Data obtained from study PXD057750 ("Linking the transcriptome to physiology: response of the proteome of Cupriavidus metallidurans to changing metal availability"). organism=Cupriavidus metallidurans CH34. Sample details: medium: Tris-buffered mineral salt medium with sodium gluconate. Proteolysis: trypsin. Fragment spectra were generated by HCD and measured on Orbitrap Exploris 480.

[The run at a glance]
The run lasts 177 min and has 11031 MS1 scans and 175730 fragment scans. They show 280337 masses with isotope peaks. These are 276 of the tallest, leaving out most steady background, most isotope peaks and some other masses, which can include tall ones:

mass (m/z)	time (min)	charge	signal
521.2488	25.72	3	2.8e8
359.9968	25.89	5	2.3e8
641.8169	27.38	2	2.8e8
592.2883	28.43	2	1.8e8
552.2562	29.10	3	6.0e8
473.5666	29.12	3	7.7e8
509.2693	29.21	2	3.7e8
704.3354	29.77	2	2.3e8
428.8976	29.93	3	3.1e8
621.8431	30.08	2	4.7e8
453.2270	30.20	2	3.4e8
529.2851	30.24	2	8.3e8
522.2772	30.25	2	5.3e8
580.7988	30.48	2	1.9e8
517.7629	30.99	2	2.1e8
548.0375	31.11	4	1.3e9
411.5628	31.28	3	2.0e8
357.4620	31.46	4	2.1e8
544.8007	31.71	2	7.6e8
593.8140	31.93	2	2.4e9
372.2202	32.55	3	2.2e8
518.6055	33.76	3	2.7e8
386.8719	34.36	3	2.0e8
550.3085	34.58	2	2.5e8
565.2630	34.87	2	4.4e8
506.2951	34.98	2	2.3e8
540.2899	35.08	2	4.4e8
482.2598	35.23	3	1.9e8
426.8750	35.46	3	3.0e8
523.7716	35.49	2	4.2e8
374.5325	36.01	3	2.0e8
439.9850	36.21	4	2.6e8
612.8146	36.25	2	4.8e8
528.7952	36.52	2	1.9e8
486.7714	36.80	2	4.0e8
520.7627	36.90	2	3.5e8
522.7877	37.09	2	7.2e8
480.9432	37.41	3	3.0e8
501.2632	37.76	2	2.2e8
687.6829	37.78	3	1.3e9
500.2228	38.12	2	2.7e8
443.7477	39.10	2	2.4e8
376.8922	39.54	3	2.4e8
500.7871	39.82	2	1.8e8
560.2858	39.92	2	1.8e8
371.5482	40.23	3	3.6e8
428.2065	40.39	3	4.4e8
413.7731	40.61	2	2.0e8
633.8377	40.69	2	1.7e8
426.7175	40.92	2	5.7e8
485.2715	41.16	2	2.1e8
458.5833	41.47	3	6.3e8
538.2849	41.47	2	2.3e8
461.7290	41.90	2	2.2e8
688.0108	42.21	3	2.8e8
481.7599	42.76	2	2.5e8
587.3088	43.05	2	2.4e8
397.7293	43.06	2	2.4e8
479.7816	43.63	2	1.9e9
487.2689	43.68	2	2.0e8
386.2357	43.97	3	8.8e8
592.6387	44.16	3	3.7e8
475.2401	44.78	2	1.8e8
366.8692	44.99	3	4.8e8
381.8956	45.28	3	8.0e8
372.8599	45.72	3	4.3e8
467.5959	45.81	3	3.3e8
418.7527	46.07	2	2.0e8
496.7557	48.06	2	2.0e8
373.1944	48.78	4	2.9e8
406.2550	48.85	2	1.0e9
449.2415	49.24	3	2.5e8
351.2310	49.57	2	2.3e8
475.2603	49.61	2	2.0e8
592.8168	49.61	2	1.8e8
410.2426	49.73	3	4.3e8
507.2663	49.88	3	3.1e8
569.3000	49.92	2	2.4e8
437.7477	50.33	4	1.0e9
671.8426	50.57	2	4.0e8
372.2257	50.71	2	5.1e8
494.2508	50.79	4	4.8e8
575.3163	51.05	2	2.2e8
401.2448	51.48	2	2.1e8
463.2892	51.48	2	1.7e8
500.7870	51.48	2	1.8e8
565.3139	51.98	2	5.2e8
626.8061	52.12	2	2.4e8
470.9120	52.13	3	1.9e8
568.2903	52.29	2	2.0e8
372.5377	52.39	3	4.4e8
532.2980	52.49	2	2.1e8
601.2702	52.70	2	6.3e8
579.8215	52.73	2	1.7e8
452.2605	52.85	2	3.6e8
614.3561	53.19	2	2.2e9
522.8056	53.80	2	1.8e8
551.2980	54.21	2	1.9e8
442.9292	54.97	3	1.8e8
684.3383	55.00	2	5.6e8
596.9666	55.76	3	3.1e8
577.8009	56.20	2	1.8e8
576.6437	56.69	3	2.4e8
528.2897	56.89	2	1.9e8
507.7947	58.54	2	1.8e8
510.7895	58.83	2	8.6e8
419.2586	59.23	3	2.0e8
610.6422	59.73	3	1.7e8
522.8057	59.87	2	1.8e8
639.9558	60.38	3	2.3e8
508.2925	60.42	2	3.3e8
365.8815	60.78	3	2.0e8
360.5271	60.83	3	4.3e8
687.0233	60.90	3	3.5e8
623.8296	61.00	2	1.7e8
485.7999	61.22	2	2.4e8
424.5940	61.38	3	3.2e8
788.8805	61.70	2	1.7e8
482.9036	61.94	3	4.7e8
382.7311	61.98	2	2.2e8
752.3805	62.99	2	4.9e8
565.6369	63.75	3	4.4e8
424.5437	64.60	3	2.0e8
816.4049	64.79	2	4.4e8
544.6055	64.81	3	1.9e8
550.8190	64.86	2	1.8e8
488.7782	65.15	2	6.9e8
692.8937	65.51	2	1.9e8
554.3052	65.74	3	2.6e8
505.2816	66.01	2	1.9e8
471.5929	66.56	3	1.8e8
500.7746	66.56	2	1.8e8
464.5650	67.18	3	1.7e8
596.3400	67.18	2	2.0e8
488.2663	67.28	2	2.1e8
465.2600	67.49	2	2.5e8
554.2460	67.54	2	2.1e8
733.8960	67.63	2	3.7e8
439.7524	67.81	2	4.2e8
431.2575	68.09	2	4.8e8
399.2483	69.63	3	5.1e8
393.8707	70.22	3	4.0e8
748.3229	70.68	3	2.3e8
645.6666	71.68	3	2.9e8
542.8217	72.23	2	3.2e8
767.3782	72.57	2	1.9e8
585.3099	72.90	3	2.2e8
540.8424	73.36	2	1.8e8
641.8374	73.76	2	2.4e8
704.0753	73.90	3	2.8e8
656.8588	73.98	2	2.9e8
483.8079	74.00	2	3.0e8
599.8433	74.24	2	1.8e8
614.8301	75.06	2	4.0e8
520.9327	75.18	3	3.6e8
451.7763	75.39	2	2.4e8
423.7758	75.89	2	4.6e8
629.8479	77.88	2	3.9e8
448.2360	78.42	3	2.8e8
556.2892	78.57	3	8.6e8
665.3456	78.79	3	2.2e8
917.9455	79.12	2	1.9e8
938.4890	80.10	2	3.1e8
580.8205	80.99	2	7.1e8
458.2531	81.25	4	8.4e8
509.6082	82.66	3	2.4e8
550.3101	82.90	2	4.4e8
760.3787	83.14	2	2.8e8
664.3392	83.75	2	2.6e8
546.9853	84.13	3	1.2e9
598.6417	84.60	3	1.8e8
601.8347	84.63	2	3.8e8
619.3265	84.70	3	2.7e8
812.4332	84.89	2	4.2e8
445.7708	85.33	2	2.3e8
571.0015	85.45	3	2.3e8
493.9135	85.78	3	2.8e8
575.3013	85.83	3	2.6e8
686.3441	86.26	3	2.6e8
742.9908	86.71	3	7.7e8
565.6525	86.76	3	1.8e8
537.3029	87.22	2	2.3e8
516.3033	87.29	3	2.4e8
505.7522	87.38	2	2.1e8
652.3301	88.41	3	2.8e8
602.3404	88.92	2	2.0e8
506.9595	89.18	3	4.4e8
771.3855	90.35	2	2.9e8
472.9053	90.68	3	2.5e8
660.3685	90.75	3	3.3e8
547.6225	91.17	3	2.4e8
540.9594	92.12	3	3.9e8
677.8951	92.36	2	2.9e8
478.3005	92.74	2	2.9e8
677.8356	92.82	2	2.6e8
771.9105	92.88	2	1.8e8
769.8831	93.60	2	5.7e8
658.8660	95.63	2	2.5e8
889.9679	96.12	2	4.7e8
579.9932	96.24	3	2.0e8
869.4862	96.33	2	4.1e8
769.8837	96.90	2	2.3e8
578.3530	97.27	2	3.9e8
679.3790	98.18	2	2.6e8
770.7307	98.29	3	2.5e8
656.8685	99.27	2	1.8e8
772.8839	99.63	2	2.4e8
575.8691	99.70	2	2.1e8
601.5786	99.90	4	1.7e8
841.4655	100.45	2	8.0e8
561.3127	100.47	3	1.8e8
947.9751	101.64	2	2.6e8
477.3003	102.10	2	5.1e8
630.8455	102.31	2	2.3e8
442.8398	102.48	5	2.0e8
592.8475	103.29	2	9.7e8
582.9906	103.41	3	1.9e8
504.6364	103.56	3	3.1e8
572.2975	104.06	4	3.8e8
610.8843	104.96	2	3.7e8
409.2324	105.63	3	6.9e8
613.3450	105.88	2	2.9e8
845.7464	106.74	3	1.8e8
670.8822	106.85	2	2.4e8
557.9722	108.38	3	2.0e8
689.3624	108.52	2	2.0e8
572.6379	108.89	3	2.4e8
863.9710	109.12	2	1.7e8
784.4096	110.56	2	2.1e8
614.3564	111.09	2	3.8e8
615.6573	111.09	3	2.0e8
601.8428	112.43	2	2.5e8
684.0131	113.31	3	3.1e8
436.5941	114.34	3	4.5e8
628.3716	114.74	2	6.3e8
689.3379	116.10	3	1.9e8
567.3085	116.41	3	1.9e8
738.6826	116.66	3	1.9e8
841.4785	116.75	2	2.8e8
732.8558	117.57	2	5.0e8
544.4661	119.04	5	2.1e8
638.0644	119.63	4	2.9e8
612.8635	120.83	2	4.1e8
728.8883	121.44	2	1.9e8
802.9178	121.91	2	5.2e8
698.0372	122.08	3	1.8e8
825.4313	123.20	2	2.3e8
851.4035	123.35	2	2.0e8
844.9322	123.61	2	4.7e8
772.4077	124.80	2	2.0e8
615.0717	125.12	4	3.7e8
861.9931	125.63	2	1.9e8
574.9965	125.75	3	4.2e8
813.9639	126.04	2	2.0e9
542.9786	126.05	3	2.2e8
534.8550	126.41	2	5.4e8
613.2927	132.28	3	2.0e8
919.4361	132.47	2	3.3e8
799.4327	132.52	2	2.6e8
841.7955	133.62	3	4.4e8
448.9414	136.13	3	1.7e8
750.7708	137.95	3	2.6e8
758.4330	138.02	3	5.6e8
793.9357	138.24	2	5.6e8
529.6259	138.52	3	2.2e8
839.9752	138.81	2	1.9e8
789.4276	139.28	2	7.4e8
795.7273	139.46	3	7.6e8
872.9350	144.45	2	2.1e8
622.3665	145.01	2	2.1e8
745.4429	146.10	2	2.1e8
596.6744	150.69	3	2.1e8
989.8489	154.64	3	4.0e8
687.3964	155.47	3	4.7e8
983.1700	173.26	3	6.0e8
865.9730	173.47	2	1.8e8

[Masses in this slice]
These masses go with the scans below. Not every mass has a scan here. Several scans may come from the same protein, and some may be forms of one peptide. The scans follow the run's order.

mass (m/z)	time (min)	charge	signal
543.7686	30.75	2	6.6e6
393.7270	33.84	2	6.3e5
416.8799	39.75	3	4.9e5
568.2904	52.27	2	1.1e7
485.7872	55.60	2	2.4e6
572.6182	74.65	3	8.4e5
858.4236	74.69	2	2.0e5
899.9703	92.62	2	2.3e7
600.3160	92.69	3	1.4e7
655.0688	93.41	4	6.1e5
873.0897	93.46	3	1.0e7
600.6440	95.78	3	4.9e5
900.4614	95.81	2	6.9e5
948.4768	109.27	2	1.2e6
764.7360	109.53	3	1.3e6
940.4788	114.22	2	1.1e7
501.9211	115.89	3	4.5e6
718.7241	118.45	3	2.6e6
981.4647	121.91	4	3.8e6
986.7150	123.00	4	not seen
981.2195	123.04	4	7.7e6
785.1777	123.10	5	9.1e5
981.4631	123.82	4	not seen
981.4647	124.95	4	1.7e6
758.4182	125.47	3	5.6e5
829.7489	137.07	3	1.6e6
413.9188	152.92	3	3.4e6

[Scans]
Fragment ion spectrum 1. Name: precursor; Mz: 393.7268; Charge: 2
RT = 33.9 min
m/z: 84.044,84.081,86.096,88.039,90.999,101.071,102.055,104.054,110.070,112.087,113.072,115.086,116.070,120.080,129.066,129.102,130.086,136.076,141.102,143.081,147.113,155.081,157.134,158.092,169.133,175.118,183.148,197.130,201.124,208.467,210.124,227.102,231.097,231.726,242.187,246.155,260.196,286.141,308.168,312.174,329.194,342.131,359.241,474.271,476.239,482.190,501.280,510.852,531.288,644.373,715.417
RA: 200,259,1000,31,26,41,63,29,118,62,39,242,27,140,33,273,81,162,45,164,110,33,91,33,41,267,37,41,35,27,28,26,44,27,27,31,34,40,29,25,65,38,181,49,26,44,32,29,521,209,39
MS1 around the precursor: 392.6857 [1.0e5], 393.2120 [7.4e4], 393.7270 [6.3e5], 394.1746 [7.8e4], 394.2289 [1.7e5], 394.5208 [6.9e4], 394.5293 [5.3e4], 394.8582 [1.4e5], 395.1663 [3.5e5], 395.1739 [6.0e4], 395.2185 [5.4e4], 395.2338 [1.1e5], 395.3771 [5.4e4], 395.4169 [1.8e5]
Fragment assignments: y1+ +R at 175.118 | y2+ +A at 246.155 | y3+ +I at 359.241 | y4+ +D at 474.271 | y5+ +G at 531.288 | y6+ +I at 644.373 | y7+ +A at 715.417 | b2+ +AA at 143.081 | y1-NH3+ at 158.092 | a2+ at 115.086 | internal IGD at 286.141 | immonium L/I at 86.096 | immonium D at 88.039 | immonium R-NH3 at 112.087
Proposed peptide: AAIGDIAR
Estimated probability: 0.99

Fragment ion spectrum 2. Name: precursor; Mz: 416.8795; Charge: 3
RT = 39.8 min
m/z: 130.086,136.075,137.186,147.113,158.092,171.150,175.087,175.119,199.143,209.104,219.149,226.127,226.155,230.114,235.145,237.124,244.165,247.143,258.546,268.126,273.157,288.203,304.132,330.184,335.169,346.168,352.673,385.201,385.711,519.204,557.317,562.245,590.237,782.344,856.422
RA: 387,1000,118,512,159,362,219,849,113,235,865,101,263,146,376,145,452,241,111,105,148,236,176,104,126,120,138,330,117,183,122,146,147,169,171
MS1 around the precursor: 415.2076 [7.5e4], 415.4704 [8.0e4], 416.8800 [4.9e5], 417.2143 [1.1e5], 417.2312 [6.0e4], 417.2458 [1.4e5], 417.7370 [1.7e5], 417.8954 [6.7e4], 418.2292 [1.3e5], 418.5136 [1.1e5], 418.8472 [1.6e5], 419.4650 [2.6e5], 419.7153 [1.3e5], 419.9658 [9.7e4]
Fragment assignments: no ion series assigned
Proposed peptide: unknown

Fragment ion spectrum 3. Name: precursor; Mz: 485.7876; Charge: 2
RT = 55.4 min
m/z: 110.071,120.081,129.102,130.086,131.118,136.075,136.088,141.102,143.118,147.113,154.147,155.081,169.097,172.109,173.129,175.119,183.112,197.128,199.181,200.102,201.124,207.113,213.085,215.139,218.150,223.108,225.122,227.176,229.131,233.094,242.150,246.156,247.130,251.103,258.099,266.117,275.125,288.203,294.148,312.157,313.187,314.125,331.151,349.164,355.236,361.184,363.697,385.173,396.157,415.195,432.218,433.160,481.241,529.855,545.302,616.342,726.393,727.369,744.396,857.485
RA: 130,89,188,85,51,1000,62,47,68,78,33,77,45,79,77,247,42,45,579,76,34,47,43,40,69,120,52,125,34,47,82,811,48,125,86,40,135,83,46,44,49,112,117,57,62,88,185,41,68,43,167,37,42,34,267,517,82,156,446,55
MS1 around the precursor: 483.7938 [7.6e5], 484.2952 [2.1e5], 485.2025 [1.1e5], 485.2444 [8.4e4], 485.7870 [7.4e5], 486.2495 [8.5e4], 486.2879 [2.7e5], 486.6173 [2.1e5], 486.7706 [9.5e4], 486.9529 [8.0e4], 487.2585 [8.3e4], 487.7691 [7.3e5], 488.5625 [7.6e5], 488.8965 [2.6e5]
Fragment assignments: y1+ +R at 175.119 | y2+ +A at 246.156 | y3+ +D at 361.184 | y4+ +A at 432.218 | y5+ +L at 545.302 | y6+ +A at 616.342 | y7+ +Q at 744.396 | y8+ +L at 857.485 | b2+ +LL at 227.176 | b3+ +Q at 355.236 | y2-NH3+ at 229.131 | y4-NH3+ at 415.195 | y7-H2O+ at 726.393 | y7-NH3+ at 727.369 | y7-H2O++ at 363.697 | a2+ at 199.181 | internal QA-CO at 172.109 | internal QA at 200.102 | internal LQ at 242.150 | internal LQA at 313.187
Proposed peptide: LLQALADAR
Estimated probability: 0.99

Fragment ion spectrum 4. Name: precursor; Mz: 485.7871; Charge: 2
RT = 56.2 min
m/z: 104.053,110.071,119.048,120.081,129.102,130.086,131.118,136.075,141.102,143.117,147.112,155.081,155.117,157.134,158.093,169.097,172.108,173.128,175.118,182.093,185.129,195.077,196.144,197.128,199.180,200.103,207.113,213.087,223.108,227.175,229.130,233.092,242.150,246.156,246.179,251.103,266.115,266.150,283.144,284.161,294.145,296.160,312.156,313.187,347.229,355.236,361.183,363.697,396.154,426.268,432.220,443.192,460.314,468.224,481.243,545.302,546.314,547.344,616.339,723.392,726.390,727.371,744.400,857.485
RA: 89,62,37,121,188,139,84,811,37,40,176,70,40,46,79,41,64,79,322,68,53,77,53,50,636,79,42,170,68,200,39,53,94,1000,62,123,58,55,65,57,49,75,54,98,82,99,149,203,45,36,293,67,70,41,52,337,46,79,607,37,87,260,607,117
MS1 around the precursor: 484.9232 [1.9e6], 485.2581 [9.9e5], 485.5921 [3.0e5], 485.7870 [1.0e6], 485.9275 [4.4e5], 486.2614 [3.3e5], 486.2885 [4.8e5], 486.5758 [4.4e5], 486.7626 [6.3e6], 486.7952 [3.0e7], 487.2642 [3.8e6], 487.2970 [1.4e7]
Same precursor as scan 3. Recurring here: that scan's y1+, y2+, y3+, y4+, y5+, y6+, y7+ and y8+.
Fragment assignments: y1+ +R at 175.118 | y2+ +A at 246.156 | y3+ +D at 361.183 | y4+ +A at 432.220 | y5+ +L at 545.302 | y6+ +A at 616.339 | y7+ +Q at 744.400 | y8+ +L at 857.485 | b2+ +LL at 227.175 | b3+ +Q at 355.236 | b4+ +A at 426.268 | y1-NH3+ at 158.093 | y2-NH3+ at 229.130 | y7-H2O+ at 726.390 | y7-NH3+ at 727.371 | y7-H2O++ at 363.697 | a2+ at 199.180 | internal AL-CO at 157.134 | internal QA-CO at 172.108 | internal AL at 185.129 | internal QA at 200.103 | internal LQ at 242.150 | internal LQA at 313.187
Proposed peptide: LLQALADAR
Estimated probability: 0.99

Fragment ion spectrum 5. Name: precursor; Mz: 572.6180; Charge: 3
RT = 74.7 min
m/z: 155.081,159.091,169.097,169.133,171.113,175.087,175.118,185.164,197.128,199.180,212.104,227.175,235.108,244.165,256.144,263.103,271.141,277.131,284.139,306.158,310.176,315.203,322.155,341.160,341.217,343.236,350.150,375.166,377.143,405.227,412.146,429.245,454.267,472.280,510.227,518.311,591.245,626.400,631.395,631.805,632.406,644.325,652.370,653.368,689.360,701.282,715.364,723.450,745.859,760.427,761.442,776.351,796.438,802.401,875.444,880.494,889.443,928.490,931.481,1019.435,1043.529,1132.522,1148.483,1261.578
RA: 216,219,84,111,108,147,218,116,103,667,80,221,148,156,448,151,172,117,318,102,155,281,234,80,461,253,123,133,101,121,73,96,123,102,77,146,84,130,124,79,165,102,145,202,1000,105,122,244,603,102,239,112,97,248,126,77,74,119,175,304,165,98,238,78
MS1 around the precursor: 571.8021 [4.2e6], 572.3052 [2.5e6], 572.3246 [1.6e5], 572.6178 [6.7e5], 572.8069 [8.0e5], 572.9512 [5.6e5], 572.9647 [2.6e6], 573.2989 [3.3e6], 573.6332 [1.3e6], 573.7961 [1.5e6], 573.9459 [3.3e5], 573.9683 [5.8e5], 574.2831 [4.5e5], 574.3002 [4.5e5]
Fragment assignments: y1+ +R at 175.118 | y6+ at 626.400 | y7+ +P at 723.450 | b6+ at 701.282
Proposed peptide: EHVDGYYEPGPLALR
Estimated probability: 0.90

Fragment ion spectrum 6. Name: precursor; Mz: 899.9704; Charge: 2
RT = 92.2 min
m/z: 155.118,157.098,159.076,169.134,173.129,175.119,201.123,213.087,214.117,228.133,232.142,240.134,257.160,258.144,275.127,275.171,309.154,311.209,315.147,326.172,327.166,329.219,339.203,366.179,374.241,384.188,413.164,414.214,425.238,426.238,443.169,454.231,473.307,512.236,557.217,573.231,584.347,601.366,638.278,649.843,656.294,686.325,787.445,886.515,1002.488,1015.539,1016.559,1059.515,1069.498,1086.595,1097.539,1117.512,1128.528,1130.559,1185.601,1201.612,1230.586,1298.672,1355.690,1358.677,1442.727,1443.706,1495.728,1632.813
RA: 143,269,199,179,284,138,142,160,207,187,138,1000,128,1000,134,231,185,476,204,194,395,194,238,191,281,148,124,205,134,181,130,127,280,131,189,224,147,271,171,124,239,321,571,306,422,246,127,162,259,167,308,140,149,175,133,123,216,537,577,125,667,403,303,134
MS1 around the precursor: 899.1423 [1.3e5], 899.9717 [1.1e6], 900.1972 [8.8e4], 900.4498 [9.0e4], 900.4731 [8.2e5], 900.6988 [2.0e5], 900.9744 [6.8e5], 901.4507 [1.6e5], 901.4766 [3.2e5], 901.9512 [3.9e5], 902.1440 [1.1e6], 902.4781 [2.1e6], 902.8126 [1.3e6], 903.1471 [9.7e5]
Fragment assignments: y2+ +QK at 275.171 | y3+ +V at 374.241 | y4+ +V at 473.307 | y5+ +Q at 601.366 | y6+ +W at 787.445 | y7+ +V at 886.515 | y9+ +AE at 1086.595 | y10+ +D at 1201.612 | y11+ +P at 1298.672 | y11++ at 649.843 | y12+ +G at 1355.690 | y13+ +S at 1442.727 | b2+ +VG at 157.098 | b3+ +T at 258.144 | y2-H2O+ at 257.160 | y5-NH3+ at 584.347 | b3-H2O+ at 240.134 | b4-H2O+ at 339.203 | b5-H2O+ at 426.238 | internal GT at 159.076 | internal TV-CO at 173.129 | internal TV at 201.123 | internal PD at 213.087 | internal QV at 228.133 | internal WQ at 315.147 | internal PDAE at 413.164 | internal VWQ at 414.214 | internal PDAEV at 512.236
Proposed peptide: VGTVSGPDAEVWQVVQK
Estimated probability: 0.99

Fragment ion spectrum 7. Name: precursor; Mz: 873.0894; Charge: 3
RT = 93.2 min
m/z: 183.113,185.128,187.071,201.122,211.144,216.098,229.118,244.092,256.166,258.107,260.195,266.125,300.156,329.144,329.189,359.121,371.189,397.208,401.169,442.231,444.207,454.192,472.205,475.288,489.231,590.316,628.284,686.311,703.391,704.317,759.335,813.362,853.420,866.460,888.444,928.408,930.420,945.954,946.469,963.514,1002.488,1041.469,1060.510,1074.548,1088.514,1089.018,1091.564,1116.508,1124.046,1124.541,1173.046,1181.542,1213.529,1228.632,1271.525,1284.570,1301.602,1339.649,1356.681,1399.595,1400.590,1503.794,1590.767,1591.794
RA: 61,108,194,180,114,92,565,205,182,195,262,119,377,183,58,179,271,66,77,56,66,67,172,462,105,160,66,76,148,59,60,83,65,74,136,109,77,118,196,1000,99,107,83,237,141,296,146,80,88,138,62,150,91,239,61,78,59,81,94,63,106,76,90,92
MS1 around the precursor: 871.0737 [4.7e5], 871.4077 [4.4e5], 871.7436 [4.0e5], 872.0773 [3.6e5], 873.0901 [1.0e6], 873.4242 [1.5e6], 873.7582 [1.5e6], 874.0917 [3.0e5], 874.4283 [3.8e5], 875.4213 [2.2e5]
Fragment assignments: y2+ +IK at 260.195 | y4+ +SQ at 475.288 | y5+ +D at 590.316 | y6+ +L at 703.391 | y7+ +Y at 866.460 | y8+ +P at 963.514 | y9+ +Q at 1091.564 | y10+ +H at 1228.632 | y11+ +Q at 1356.681 | y13+ +SF at 1590.767 | y15++ +AN at 888.444 | y16++ +D at 945.954 | y17++ +L at 1002.488 | y19++ +GD at 1088.514 | y20++ +A at 1124.046 | y21++ +D at 1181.542 | b3+ +AAL at 256.166 | b4+ +D at 371.189 | b5+ +A at 442.231 | y9-NH3+ at 1074.548 | y11-NH3+ at 1339.649 | y21-NH3++ at 1173.046 | internal AL at 185.128 | internal DA at 187.071 | internal LD-CO at 201.122 | internal SQ at 216.098 | internal LD at 229.118 | internal DAG at 244.092 | internal QH at 266.125 | internal ALD at 300.156 | internal DAGD at 359.121 | internal GDLD at 401.169 | internal LDSQ at 444.207 | internal PYLD at 489.231 | y19++ isotope at 1089.018 | y20++ isotope at 1124.541
Proposed peptide: AALDAGDLDANSFQHQPYLDSQIK
Estimated probability: 0.99

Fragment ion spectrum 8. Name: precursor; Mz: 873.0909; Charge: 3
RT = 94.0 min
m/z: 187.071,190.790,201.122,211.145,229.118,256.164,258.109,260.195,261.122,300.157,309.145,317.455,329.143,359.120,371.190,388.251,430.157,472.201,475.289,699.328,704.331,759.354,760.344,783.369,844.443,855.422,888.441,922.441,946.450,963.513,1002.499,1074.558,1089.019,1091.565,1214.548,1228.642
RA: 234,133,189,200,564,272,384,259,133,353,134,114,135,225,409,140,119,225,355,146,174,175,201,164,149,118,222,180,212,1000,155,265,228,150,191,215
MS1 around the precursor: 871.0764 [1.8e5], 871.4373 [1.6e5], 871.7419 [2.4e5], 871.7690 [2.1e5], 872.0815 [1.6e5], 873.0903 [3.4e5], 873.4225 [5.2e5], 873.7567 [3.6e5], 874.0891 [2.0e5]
Same precursor as scan 7. The peaks in common include scan 7's b4+, y2+, y4+, y8+, y9+, y10+, y15++ and y17++.
Fragment assignments: y2+ +IK at 260.195 | y3+ +Q at 388.251 | y4+ +S at 475.289 | y8+ at 963.513 | y9+ +Q at 1091.565 | y10+ +H at 1228.642 | y15++ at 888.441 | y17++ +LD at 1002.499 | b3+ +AAL at 256.164 | b4+ +D at 371.190 | y9-NH3+ at 1074.558 | internal DA at 187.071 | internal LD-CO at 201.122 | internal LD at 229.118 | internal PY at 261.122 | internal ALD at 300.157 | internal DAGD at 359.120
Proposed peptide: AALDAGDLDANSFQHQPYLDSQIK
Estimated probability: 0.90

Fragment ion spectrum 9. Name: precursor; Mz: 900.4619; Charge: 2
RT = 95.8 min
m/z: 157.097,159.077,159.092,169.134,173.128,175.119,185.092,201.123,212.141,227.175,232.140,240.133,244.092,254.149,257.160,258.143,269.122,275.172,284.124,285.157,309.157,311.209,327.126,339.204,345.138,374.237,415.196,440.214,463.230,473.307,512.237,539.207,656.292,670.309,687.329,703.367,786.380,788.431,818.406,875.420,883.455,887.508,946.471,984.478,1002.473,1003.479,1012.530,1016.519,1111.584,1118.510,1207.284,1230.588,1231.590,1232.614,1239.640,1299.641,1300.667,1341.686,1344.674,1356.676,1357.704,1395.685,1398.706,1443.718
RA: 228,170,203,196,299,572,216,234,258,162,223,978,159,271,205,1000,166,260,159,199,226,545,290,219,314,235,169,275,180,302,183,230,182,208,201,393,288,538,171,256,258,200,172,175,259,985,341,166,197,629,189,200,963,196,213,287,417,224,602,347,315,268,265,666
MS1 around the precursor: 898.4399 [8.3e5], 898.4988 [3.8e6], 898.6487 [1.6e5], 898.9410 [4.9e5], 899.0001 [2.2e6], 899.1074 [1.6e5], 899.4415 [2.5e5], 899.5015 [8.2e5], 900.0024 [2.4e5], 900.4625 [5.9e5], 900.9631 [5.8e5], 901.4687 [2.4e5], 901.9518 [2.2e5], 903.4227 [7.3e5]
Relative to scan 6, the neutral mass is about 0.98 Da heavier. Shared peaks include that scan's b2+, b3+, y2+, y3+ and y4+. Moved by the same mass: scan 6's y6+ to 788.431, y7+ to 887.508, y11+ to 1299.641, y12+ to 1356.676, y13+ to 1443.718.
Fragment assignments: y2+ +QK at 275.172 | y3+ +V at 374.237 | y4+ +V at 473.307 | y6+ +WQ[Deamidated] at 788.431 | y7+ +V at 887.508 | y11+ at 1299.641 | y12+ +G at 1356.676 | y13+ +S at 1443.718 | b2+ +VG at 157.097 | b3+ +T at 258.143 | y2-H2O+ at 257.160 | b3-H2O+ at 240.133 | b4-H2O+ at 339.204 | internal PDA at 284.124 | internal EVW at 415.196 | internal PDAEV at 512.237 | immonium W at 159.092
Proposed peptide: VGTVSGPDAEVWQ[Deamidated]VVQK
Estimated probability: 0.98

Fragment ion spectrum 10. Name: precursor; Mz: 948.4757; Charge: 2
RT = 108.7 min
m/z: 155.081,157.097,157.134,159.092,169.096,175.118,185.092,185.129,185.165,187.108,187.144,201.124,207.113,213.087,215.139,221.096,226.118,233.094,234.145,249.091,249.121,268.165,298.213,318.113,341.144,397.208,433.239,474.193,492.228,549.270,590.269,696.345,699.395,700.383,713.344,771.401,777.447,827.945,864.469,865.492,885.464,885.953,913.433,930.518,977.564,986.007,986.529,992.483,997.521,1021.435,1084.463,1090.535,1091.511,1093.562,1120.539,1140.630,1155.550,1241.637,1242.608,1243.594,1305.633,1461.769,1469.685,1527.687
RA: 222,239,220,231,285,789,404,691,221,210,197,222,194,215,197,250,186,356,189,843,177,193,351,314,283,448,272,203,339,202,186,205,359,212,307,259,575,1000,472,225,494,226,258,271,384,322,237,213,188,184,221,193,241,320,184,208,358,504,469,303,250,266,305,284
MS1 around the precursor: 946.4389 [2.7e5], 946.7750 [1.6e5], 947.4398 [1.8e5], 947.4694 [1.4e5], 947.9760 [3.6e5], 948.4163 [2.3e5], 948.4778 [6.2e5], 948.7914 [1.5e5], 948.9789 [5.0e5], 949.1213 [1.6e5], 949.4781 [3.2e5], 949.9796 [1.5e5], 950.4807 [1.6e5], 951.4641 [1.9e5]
Fragment assignments: y2+ +SK at 234.145 | y3+ +Y at 397.208 | y7+ at 777.447 | y8+ +S at 864.469 | y9+ +I at 977.564 | y10+ +Y at 1140.630 | y13+ +GYT at 1461.769 | b2+ +M[Oxidation]T at 249.091 | b2-CH4SO+ at 185.092 | b3-H2O+ at 318.113 | b5-H2O+ at 474.193 | a2+ at 221.096 | internal PLG at 268.165
Proposed peptide: M[Oxidation]TSVGYTYISPLGIYSK
Estimated probability: 0.99

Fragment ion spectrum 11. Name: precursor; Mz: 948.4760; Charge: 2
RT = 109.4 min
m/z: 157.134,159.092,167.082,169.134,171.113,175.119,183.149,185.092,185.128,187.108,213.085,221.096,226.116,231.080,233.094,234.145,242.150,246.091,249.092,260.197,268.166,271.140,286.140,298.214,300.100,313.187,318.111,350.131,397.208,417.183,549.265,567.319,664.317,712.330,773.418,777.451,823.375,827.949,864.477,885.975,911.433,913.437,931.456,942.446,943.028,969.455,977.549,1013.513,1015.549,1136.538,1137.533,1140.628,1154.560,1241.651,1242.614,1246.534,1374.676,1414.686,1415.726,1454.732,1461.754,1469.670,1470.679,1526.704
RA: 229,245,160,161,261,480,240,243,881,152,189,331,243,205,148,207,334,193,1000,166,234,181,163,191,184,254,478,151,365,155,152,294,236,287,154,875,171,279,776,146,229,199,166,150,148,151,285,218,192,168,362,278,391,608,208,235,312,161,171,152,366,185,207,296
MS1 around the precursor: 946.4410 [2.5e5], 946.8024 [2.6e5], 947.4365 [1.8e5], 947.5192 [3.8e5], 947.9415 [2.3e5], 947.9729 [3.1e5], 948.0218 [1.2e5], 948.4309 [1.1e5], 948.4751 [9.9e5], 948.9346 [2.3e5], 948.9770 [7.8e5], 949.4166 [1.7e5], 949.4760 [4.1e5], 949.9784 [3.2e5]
The same precursor as scan 10. Shared peaks include scan 10's b2+, y2+, y3+, y7+, y8+, y9+, y10+ and y13+.
Fragment assignments: y2+ +SK at 234.145 | y3+ +Y at 397.208 | y5+ +GI at 567.319 | y7+ +PL at 777.451 | y8+ +S at 864.477 | y9+ +I at 977.549 | y10+ +Y at 1140.628 | y13+ +GYT at 1461.754 | b2+ +M[Oxidation]T at 249.092 | b2-CH4SO+ at 185.092 | b2-H2O+ at 231.080 | b3-H2O+ at 318.111 | b4-H2O+ at 417.183 | a2+ at 221.096 | internal PLG at 268.166
Proposed peptide: M[Oxidation]TSVGYTYISPLGIYSK
Estimated probability: 0.99

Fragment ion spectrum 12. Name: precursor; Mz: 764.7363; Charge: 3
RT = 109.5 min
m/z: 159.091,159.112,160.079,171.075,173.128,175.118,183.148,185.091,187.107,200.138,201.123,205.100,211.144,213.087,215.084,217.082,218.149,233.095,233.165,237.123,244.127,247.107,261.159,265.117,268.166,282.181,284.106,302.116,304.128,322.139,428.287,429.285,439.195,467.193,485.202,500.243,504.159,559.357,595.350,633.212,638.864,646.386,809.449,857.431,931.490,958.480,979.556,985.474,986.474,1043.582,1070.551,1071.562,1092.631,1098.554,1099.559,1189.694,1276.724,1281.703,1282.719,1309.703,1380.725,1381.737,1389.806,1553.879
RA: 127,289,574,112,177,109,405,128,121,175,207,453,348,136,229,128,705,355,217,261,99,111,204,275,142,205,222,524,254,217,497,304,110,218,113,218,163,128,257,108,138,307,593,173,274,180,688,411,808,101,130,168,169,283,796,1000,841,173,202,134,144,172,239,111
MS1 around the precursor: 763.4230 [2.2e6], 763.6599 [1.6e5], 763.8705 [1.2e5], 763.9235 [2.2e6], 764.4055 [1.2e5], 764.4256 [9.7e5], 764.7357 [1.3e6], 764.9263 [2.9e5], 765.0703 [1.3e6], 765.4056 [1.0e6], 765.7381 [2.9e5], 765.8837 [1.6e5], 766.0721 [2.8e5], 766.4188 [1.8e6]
Fragment assignments: no ion series assigned
Proposed peptide: no reliable match

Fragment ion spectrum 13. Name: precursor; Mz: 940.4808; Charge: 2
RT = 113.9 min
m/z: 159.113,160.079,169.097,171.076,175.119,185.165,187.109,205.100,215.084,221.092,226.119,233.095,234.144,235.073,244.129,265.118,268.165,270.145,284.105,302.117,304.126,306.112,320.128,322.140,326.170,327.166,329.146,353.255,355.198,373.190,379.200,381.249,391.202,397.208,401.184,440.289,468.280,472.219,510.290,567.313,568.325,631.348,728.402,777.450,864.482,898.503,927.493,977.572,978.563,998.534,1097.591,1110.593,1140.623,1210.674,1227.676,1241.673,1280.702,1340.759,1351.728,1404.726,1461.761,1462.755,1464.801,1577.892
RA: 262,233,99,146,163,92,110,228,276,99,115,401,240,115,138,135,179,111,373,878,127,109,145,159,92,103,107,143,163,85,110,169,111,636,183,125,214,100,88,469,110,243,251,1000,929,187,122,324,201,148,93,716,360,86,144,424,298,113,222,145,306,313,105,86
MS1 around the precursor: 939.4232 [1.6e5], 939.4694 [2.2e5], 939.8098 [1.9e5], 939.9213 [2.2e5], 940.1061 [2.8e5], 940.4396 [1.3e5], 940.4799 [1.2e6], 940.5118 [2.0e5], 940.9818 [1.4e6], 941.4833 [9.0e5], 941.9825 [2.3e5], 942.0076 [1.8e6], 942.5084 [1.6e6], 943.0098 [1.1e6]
Against scan 10, the neutral mass is about 15.99 Da lighter. The peaks in common include scan 10's y2+, y3+, y7+, y8+, y9+, y10+ and y13+. Shifted by that mass: that scan's b2+ to 233.095.
Fragment assignments: y2+ +SK at 234.144 | y3+ +Y at 397.208 | y4+ +I at 510.290 | y5+ +G at 567.313 | y7+ +PL at 777.450 | y8+ +S at 864.482 | y9+ +I at 977.572 | y10+ +Y at 1140.623 | y11+ +T at 1241.673 | y13+ +GY at 1461.761 | b2+ +MT at 233.095 | b3+ +S at 320.128 | y3-H2O+ at 379.200 | b2-H2O+ at 215.084 | b3-H2O+ at 302.117 | b4-H2O+ at 401.184 | a2+ at 205.100 | internal SV-CO at 159.113 | internal SV-H2O at 169.097 | internal SV at 187.109 | internal GY at 221.092 | internal SVG-H2O at 226.119 | internal SVG at 244.129 | internal YT at 265.118 | internal PLG at 268.165 | internal GYT-H2O at 304.126 | internal GYT at 322.140 | internal SPLG at 355.198 | internal PLGI at 381.249 | internal PLGIYS at 631.348 | y13+ isotope at 1462.755
Proposed peptide: MTSVGYTYISPLGIYSK
Estimated probability: 0.99

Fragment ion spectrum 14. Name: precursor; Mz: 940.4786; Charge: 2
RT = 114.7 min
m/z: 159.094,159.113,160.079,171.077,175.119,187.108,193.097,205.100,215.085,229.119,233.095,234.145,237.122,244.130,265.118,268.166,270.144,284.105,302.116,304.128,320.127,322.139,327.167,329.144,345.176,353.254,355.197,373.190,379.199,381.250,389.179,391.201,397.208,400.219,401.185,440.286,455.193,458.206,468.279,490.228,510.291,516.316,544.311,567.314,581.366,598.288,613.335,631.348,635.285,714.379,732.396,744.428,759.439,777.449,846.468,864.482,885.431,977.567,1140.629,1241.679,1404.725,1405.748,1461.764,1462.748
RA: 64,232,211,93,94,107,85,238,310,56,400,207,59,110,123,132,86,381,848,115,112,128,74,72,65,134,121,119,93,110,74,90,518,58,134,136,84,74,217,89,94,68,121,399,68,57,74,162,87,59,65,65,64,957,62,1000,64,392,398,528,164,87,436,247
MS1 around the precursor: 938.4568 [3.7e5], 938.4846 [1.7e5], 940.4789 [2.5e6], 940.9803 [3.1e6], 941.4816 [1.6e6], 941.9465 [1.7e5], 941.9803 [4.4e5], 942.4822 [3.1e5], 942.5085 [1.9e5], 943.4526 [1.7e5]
The same precursor as scan 13. Recurring here: scan 13's y4+, y5+, y7+, y8+, y9+, y10+, y11+ and y13+.
Fragment assignments: y2+ +SK at 234.145 | y3+ +Y at 397.208 | y4+ +I at 510.291 | y5+ +G at 567.314 | y7+ +PL at 777.449 | y8+ +S at 864.482 | y9+ +I at 977.567 | y10+ +Y at 1140.629 | y11+ +T at 1241.679 | y13+ +GY at 1461.764 | b2+ +MT at 233.095 | b3+ +S at 320.127 | y3-H2O+ at 379.199 | y7-H2O+ at 759.439 | y8-H2O+ at 846.468 | b2-H2O+ at 215.085 | b3-H2O+ at 302.116 | b4-H2O+ at 401.185 | b5-H2O+ at 458.206 | a2+ at 205.100 | internal SV-CO at 159.113 | internal SV at 187.108 | internal YT-CO at 237.122 | internal SVG at 244.130 | internal YT at 265.118 | internal PLG at 268.166 | internal GYT-H2O at 304.128 | internal GYT at 322.139 | internal TSVG at 345.176 | internal SPLG at 355.197 | internal PLGI at 381.250 | internal PLGIY at 544.311 | internal PLGIYS at 631.348
Proposed peptide: MTSVGYTYISPLGIYSK
Estimated probability: 0.99

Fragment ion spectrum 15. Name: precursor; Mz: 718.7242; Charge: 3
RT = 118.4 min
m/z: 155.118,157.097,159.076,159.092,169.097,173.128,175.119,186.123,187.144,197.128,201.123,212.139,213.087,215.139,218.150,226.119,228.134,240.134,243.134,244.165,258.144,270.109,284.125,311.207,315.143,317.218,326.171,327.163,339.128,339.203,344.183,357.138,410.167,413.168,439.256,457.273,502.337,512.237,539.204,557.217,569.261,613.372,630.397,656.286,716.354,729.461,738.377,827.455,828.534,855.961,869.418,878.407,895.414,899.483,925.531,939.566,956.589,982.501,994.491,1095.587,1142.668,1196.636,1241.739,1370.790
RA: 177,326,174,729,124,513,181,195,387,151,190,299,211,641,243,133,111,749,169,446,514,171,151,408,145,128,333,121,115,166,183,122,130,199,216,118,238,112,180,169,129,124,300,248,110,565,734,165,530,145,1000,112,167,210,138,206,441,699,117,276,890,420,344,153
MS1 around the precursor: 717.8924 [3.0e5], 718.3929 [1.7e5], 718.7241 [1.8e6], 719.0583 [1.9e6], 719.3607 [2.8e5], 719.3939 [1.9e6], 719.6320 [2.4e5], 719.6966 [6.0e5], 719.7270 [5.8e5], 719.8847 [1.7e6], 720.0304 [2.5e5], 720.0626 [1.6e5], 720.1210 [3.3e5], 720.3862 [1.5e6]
Relative to scan 6, this peptide measures about 355.22 Da heavier. The peaks in common include scan 6's b2+ and b3+. Shifted by that mass: scan 6's y2+ to 630.397 (y5+ here), y3+ to 729.461 (y6+ here), y4+ to 828.534 (y7+ here), y5+ to 956.589 (y8+ here), y6+ to 1142.668 (y9+ here).
Fragment assignments: y2+ +AK at 218.150 | y3+ +V at 317.218 | y4+ +K[Carbamidomethyl] at 502.337 | y5+ +Q at 630.397 | y6+ +V at 729.461 | y7+ +V at 828.534 | y8+ +Q at 956.589 | y9+ +W at 1142.668 | y10+ +V at 1241.739 | y11+ +E at 1370.790 | y14++ +PDA at 827.455 | y15++ +G at 855.961 | y16++ +S at 899.483 | b2+ +VG at 157.097 | b3+ +T at 258.144 | y2-NH3+ at 201.123 | y5-NH3+ at 613.372 | y8-NH3+ at 939.566 | b3-H2O+ at 240.134 | b4-H2O+ at 339.203 | b10-H2O+ at 895.414 | b11-H2O+ at 994.491 | internal GT at 159.076 | internal PD at 213.087 | internal QV at 228.134 | internal GPD at 270.109 | internal PDA at 284.125 | internal WQ at 315.143 | internal SGPD at 357.138 | internal PDAE at 413.168 | internal PDAEV at 512.237 | immonium W at 159.092
Proposed peptide: VGTVSGPDAEVWQVVQK[Carbamidomethyl]VAK
Estimated probability: 0.90

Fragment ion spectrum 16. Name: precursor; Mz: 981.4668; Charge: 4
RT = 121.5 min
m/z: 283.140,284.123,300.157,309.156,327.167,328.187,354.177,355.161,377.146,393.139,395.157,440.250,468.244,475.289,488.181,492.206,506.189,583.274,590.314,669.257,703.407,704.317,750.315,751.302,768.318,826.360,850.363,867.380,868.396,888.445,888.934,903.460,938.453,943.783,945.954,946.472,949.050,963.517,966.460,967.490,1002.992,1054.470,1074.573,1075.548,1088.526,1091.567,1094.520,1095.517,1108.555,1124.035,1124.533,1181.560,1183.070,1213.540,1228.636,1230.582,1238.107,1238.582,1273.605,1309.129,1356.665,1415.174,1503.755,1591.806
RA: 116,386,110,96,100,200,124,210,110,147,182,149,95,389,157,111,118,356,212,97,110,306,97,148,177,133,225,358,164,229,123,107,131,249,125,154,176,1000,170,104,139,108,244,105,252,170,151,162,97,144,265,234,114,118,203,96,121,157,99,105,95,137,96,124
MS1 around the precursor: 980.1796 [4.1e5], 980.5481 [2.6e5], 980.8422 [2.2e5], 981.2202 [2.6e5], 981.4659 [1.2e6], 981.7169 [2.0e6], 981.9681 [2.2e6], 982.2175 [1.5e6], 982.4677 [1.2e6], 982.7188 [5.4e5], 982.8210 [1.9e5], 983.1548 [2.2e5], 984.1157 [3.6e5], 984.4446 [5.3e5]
Compared with scan 8, this peptide measures about 1305.59 Da heavier. The peaks in common include scan 8's y4+, y8+, y9+, y10+ and y15++.
Fragment assignments: y4+ at 475.289 | y5+ +D at 590.314 | y6+ +L at 703.407 | y8+ +PY at 963.517 | y9+ +Q at 1091.567 | y10+ +H at 1228.636 | y11+ +Q at 1356.665 | y12+ +F at 1503.755 | y15++ +ANS at 888.445 | y16++ +D at 945.954 | y19++ +GDL at 1088.526 | y20++ +A at 1124.035 | y21++ +D at 1181.560 | y22++ +L at 1238.107 | y23++ +A at 1273.605 | y24++ +A at 1309.129 | y26++ +PN[Deamidated] at 1415.174 | y26+++ at 943.783 | b3+ +VVE at 328.187 | b6+ +FND at 704.317 | b7+ +Y at 867.380 | b8+ +V at 966.460 | b9+ +Q at 1094.520 | y8-NH3+ at 946.472 | b7-NH3+ at 850.363 | internal PN[Deamidated]A at 284.123 | internal ALD at 300.157 | internal PN[Deamidated]AA at 355.161 | internal FND at 377.146 | internal NDY at 393.139 | internal PN[Deamidated]AAL at 468.244 | internal NDYV at 492.206 | internal EFND at 506.189 | internal PN[Deamidated]AALD at 583.274 | b9+ isotope at 1095.517 | y20++ isotope at 1124.533
Proposed peptide: VVEFNDYVQPN[Deamidated]AALDAGDLDANSFQHQPYLDSQIK
Estimated probability: 0.85

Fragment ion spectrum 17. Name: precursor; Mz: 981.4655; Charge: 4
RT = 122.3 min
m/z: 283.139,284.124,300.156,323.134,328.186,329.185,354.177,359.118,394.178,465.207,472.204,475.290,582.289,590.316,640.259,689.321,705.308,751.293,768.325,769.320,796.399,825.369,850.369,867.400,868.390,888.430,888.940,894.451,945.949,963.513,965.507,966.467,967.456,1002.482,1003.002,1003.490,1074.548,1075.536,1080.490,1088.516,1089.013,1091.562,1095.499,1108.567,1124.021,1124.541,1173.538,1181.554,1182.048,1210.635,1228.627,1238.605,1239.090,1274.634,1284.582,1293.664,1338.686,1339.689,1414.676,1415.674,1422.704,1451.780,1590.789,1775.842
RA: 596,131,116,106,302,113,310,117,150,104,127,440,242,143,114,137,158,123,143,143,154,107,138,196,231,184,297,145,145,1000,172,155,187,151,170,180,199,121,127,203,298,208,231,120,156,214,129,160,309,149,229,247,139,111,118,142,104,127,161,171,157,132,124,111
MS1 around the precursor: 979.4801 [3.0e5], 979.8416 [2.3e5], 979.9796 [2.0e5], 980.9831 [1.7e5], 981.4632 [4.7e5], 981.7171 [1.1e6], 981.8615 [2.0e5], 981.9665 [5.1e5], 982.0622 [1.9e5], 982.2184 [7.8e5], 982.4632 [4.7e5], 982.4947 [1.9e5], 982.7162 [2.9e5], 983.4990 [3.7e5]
Same precursor as scan 16. A modification may sit on another residue here, which would move the fragments between the two sites. Recurring here: scan 16's y8+, y9+, y10+, y15++, y16++, y19++, y20++ and y21++.
Fragment assignments: y4+ at 475.290 | y5+ +D at 590.316 | y8+ +PYL at 963.513 | y9+ +Q at 1091.562 | y10+ +H at 1228.627 | y13+ +SFQ at 1590.789 | y15+ +AN at 1775.842 | y15++ at 888.430 | y16++ +D at 945.949 | y17++ +L at 1002.482 | y19++ +GD at 1088.516 | y20++ +A at 1124.021 | y21++ +D at 1181.554 | y26++ at 1414.676 | b3+ +VVE at 328.186 | b6+ +FN[Deamidated]D at 705.308 | b7+ +Y at 868.390 | b8+ +V at 967.456 | b9+ +Q at 1095.499 | y9-NH3+ at 1074.548 | y10-H2O+ at 1210.635 | y11-H2O+ at 1338.686 | y11-NH3+ at 1339.689 | b7-H2O+ at 850.369 | internal PNA at 283.139 | internal ALD at 300.156 | internal PNAA at 354.177 | internal DAGD at 359.118 | internal PNAALD at 582.289 | y19++ isotope at 1089.013 | y21++ isotope at 1182.048
Proposed peptide: VVEFN[Deamidated]DYVQPNAALDAGDLDANSFQHQPYLDSQIK
Estimated probability: 0.90

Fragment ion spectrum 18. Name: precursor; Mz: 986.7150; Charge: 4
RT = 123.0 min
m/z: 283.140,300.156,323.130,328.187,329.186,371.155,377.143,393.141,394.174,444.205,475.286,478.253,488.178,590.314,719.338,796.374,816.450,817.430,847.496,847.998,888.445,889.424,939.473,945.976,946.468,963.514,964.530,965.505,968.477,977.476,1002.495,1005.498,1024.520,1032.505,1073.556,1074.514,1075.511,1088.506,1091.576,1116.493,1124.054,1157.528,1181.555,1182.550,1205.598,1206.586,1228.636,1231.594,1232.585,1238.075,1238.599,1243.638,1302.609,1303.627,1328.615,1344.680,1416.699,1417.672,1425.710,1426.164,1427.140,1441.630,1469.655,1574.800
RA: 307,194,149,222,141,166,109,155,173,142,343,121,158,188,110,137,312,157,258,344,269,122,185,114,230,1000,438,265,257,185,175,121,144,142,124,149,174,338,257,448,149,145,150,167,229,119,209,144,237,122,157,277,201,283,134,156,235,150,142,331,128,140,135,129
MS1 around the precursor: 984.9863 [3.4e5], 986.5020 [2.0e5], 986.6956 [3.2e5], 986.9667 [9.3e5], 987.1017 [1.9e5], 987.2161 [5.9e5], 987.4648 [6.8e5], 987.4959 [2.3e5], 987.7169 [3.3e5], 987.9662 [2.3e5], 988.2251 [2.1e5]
Fragment assignments: y4+ at 475.286 | y5+ +D at 590.314 | y8+ +PYL at 963.514 | y9+ +Q at 1091.576 | y10+ +H at 1228.636 | y15++ at 888.445 | y17++ +LD at 1002.495 | y19++ +GD at 1088.506 | y20++ +A at 1124.054 | y21++ +D at 1181.555 | y22++ +L at 1238.075 | b3+ +VVE at 328.187 | b9+ at 1116.493 | b13+ at 1469.655 | b26++ at 1427.140 | y9-H2O+ at 1073.556 | internal PNA at 283.140 | internal ALD at 300.156
Proposed peptide: VVEFNDYVQPNAALDAGDLDANSFQHQPYLDSQIK and a sodium ion in place of a proton (+21.982 Da), position not fixed by the fragments
Estimated probability: 0.40

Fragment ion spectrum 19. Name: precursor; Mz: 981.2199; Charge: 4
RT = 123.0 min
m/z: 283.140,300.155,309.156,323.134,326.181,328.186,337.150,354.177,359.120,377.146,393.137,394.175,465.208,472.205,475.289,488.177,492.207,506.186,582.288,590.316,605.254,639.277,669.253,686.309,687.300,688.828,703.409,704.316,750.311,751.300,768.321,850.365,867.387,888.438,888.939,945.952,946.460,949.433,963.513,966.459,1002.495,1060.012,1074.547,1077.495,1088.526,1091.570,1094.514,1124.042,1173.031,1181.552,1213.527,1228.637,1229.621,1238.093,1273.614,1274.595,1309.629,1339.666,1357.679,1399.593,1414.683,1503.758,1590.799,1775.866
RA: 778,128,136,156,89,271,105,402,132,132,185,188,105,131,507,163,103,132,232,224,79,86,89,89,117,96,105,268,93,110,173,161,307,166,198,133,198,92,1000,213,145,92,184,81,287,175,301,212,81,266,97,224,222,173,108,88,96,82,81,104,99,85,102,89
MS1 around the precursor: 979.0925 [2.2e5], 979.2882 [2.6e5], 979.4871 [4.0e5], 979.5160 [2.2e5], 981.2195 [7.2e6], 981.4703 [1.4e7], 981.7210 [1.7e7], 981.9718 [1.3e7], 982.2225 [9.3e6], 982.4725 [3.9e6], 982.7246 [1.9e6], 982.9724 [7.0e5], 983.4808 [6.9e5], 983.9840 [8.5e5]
Compared with scan 17, this peptide measures about 0.98 Da lighter. Recurring here: scan 17's y15+, y15++, y16++, y17++, y19++, y20++, y21++ and y26++. Moved by the same mass: scan 17's b6+ to 704.316, b7+ to 867.387, b8+ to 966.459, b9+ to 1094.514.
Fragment assignments: y4+ at 475.289 | y5+ +D at 590.316 | y8+ +PYL at 963.513 | y9+ +Q at 1091.570 | y10+ +H at 1228.637 | y12+ +FQ at 1503.758 | y13+ +S at 1590.799 | y15+ +AN at 1775.866 | y15++ at 888.438 | y16++ +D at 945.952 | y17++ +L at 1002.495 | y18++ +D at 1060.012 | y19++ +G at 1088.526 | y20++ +A at 1124.042 | y21++ +D at 1181.552 | y22++ +L at 1238.093 | y23++ +A at 1273.614 | y26++ +PNA at 1414.683 | b3+ +VVE at 328.186 | b6+ +FND at 704.316 | b7+ +Y at 867.387 | b8+ +V at 966.459 | b9+ +Q at 1094.514 | y9-NH3+ at 1074.547 | y11-NH3+ at 1339.666 | y21-NH3++ at 1173.031 | b6-H2O+ at 686.309 | b6-NH3+ at 687.300 | b7-NH3+ at 850.365 | b8-NH3+ at 949.433 | b9-NH3+ at 1077.495 | internal PNA at 283.140 | internal ALD at 300.155 | internal PNAA at 354.177 | internal DAGD at 359.120 | internal FND at 377.146 | internal NDYV at 492.207 | internal EFND at 506.186 | internal PNAALD at 582.288 | y15++ isotope at 888.939 | y16++ isotope at 946.460
Proposed peptide: VVEFNDYVQPNAALDAGDLDANSFQHQPYLDSQIK
Estimated probability: 0.99

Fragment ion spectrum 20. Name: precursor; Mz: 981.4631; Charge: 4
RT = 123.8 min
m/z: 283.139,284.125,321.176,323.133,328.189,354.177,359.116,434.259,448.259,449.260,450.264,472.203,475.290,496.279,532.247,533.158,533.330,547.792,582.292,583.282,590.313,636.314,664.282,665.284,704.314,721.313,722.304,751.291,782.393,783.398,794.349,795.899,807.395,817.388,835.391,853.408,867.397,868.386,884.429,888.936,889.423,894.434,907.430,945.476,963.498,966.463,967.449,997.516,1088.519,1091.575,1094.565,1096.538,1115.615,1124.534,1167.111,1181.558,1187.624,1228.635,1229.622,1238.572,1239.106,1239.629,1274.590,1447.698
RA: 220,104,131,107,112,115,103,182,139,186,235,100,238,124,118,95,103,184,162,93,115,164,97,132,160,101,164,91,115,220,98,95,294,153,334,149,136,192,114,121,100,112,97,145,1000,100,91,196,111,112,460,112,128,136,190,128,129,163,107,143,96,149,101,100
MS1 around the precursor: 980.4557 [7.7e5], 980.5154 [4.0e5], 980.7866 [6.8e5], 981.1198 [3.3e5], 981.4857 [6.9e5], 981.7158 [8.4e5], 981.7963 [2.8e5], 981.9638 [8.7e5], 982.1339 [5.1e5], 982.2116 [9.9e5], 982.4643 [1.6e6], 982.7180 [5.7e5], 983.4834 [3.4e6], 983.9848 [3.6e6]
Same precursor as scan 17, but 2 min later. A modification may sit on another residue here, which would move the fragments between the two sites. The peaks in common include scan 17's b3+, y4+, y5+, y8+, y9+ and y10+.
Fragment assignments: y4+ at 475.290 | y5+ +D at 590.313 | y8+ +PYL at 963.498 | y9+ +Q at 1091.575 | y10+ +H at 1228.635 | y13++ +SFQ at 795.899 | y14++ +N[Deamidated] at 853.408 | y15++ +A at 888.936 | y20++ at 1124.534 | y22++ +LD at 1238.572 | b3+ +VVE at 328.189 | b6+ +FND at 704.314 | b7+ +Y at 867.397 | b8+ +V at 966.463 | b13+ at 1447.698 | internal PNA at 283.139 | internal PNAA at 354.177 | internal PNAALD at 582.292
Proposed peptide: VVEFNDYVQPNAALDAGDLDAN[Deamidated]SFQHQPYLDSQIK
Estimated probability: 0.80

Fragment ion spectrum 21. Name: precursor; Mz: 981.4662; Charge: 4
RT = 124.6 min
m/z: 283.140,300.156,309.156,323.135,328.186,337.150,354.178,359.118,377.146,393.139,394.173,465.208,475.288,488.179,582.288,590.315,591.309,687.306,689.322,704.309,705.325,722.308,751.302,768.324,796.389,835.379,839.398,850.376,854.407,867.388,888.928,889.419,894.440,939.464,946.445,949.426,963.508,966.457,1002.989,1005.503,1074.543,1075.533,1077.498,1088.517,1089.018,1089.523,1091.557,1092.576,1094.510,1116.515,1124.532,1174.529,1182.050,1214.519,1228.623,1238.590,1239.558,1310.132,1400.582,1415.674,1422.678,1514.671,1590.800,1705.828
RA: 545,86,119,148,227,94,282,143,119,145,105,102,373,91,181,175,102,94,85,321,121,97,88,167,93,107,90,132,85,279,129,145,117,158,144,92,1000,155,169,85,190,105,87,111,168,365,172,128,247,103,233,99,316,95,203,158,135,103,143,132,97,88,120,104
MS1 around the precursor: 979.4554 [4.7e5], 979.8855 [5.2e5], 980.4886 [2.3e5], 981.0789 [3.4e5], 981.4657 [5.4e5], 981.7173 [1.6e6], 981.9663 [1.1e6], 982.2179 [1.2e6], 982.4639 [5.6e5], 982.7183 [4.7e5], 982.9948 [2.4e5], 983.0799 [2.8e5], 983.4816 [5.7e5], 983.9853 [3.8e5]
The same precursor as scan 16, but 3 min later. A modification may sit on another residue here, which would move the fragments between the two sites. The peaks in common include that scan's b7+, b8+, b9+, y4+, y5+, y8+, y9+ and y10+.
Fragment assignments: y4+ at 475.288 | y5+ +D at 590.315 | y8+ +PYL at 963.508 | y9+ +Q at 1091.557 | y10+ +H at 1228.623 | y13+ +SFQ at 1590.800 | y14+ +N[Deamidated] at 1705.828 | y15++ +A at 888.928 | y16++ +D at 946.445 | y17++ +L at 1002.989 | y19++ +GD at 1089.018 | y20++ +A at 1124.532 | y21++ +D at 1182.050 | y22++ +L at 1238.590 | b3+ +VVE at 328.186 | b7+ at 867.388 | b8+ +V at 966.457 | b9+ +Q at 1094.510 | y9-NH3+ at 1074.543 | b6-NH3+ at 687.306 | b7-NH3+ at 850.376 | b8-NH3+ at 949.426 | b9-NH3+ at 1077.498 | b10-NH3+ at 1174.529 | a7+ at 839.398 | internal PNA at 283.140 | internal ALD at 300.156 | internal PNAA at 354.178 | internal DAGD at 359.118 | internal FND at 377.146 | internal NDY at 393.139 | internal PNAALD at 582.288 | y19++ isotope at 1089.523
Proposed peptide: VVEFNDYVQPNAALDAGDLDAN[Deamidated]SFQHQPYLDSQIK
Estimated probability: 0.75
Alternatives: VVEFNDYVQPNAALDAGDLDANSFQ[Deamidated]HQPYLDSQIK (0.15)

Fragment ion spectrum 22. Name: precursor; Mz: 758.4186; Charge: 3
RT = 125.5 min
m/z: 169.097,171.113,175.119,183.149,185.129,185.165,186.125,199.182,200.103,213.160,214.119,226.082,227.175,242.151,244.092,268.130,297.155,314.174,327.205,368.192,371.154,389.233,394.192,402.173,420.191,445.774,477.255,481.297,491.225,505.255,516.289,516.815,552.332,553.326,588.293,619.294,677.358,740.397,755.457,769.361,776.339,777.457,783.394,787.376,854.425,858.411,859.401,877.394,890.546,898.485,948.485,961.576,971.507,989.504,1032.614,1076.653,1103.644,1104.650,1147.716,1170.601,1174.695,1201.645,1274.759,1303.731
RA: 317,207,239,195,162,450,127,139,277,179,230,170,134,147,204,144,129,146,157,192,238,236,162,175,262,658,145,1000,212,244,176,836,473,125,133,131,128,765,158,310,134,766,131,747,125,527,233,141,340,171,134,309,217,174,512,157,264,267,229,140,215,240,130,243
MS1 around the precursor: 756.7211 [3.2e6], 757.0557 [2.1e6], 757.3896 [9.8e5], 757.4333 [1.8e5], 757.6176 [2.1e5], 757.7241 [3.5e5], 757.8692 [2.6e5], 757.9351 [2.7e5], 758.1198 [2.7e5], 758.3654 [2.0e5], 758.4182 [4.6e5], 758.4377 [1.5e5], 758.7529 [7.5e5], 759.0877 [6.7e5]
Fragment assignments: y3+ +HTY at 420.191 | y4+ +A at 491.225 | y5+ +Q at 619.294 | y7+ +PA at 787.376 | y7++ at 394.192 | y8+ +A at 858.411 | y9+ +L at 971.507 | y11+ +AQ at 1170.601 | b7+ at 777.457 | b7++ at 389.233 | b8+ +L at 890.546 | b8++ at 445.774 | b9+ +A at 961.576 | b9++ at 481.297 | b10+ +A at 1032.614 | b10++ at 516.815 | b11+ +A at 1103.644 | b11++ at 552.332 | b12+ +A at 1174.695 | y3-H2O+ at 402.173 | y7-H2O+ at 769.361 | y9-H2O++ at 477.255 | y15-NH3++ at 740.397 | b3-H2O++ at 175.119 | internal AP at 169.097 | internal LA at 185.129 | internal AQ at 200.103 | internal AAA at 214.119 | internal QL at 242.151 | internal PAQ at 297.155 | internal LAAA at 327.205 | internal APAQ at 368.192 | internal PAQAH at 505.255 | b11+ isotope at 1104.650
Proposed peptide: RPLPLAELAAAAQLAPAQAHTY
Estimated probability: 0.99

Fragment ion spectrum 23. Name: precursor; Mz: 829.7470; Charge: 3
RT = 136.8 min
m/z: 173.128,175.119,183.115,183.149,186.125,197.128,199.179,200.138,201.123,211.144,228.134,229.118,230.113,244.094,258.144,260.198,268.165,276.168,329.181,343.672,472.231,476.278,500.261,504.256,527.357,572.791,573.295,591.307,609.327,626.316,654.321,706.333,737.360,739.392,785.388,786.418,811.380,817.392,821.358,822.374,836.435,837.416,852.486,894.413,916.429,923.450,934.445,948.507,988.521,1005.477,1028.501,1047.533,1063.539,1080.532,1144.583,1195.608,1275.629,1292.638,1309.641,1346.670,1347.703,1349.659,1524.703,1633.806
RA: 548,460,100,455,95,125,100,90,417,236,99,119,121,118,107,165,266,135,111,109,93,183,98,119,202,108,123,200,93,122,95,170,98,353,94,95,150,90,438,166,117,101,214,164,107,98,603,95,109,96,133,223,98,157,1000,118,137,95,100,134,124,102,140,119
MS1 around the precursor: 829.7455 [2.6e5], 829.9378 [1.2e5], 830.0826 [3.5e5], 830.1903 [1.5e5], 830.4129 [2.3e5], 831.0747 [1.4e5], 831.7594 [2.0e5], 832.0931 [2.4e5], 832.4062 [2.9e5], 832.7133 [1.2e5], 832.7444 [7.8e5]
Fragment assignments: y1+ +R at 175.119 | y4+ +STL at 476.278 | y5+ +D at 591.307 | y6+ +D at 706.333 | y7+ +D at 821.358 | y8+ +L at 934.445 | y9+ +L at 1047.533 | y10+ +P at 1144.583 | y10++ at 572.791 | y11+ +M at 1275.629 | y12+ +A at 1346.670 | y15+ +SSL at 1633.806 | b2+ +SI at 201.123 | b11+ at 1028.501 | y3-H2O++ at 186.125 | y5-H2O+ at 573.295 | y8-H2O+ at 916.429 | b2-H2O+ at 183.115 | b10-H2O+ at 923.450 | a2+ at 173.128 | internal PL-CO at 183.149 | internal PL at 211.144 | internal ID at 229.118 | internal AVS at 258.144 | internal PAV at 268.165
Proposed peptide: SIDSPSPAVSSLAMPLLDDDSTLR
Estimated probability: 0.99

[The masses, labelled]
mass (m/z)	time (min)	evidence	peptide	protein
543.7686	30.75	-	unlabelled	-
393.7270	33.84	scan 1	AAIGDIAR	Regulatory protein, IclR family (Q1LRK3)
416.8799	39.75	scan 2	unlabelled	-
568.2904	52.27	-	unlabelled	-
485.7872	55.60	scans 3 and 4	LLQALADAR	Regulatory protein, IclR family (Q1LRK3)
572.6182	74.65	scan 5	EHVDGYYEPGPLALR	Regulatory protein, IclR family (Q1LRK3)
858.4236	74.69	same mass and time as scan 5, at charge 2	EHVDGYYEPGPLALR	Regulatory protein, IclR family (Q1LRK3)
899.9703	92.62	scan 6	VGTVSGPDAEVWQVVQK	metQ
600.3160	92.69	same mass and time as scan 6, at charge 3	VGTVSGPDAEVWQVVQK	metQ
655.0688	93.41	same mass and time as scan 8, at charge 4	AALDAGDLDANSFQHQPYLDSQIK	metQ
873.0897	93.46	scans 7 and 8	AALDAGDLDANSFQHQPYLDSQIK	metQ
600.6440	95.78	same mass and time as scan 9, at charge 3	VGTVSGPDAEVWQ[Deamidated]VVQK	metQ
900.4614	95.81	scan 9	VGTVSGPDAEVWQ[Deamidated]VVQK	metQ
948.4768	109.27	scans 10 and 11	M[Oxidation]TSVGYTYISPLGIYSK	metQ
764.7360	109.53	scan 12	unlabelled	-
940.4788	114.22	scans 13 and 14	MTSVGYTYISPLGIYSK	metQ
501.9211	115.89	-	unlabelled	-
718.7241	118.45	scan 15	VGTVSGPDAEVWQVVQK[Carbamidomethyl]VAK	metQ
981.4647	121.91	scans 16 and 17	VVEFN[Deamidated]DYVQPNAALDAGDLDANSFQHQPYLDSQIK	metQ
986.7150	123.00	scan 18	VVEFNDYVQPNAALDAGDLDANSFQHQPYLDSQIK + a sodium ion in place of a proton (+21.982 Da) (site open) (only a guess)	metQ, if the peptide is right
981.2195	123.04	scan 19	VVEFNDYVQPNAALDAGDLDANSFQHQPYLDSQIK	metQ
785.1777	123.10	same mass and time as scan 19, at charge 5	VVEFNDYVQPNAALDAGDLDANSFQHQPYLDSQIK	metQ
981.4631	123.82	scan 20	VVEFNDYVQPNAALDAGDLDAN[Deamidated]SFQHQPYLDSQIK (uncertain)	metQ, if the peptide is right
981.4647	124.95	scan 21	VVEFNDYVQPNAALDAGDLDAN[Deamidated]SFQHQPYLDSQIK (site uncertain)	metQ
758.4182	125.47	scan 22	RPLPLAELAAAAQLAPAQAHTY	Regulatory protein, IclR family (Q1LRK3)
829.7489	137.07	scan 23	SIDSPSPAVSSLAMPLLDDDSTLR	Regulatory protein, IclR family (Q1LRK3)
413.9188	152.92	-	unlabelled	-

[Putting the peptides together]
- Scans 1, 3, 4, 5, 22 and 23: 5 peptides of Regulatory protein, IclR family (Rmet_0337, Q1LRK3). These scans cover residues 25-55, 68-82, 198-221 and 247-254 of its 261 residues.
- Scans 6, 7, 8, 9, 10, 11, 13, 14, 15, 16, 17, 19 and 21: 5 peptides of Lipoprotein (metQ, Q1LDX5). These scans cover residues 34-53, 61-95 and 101-117 of its 270 residues. Scans 18 and 20 may belong here too.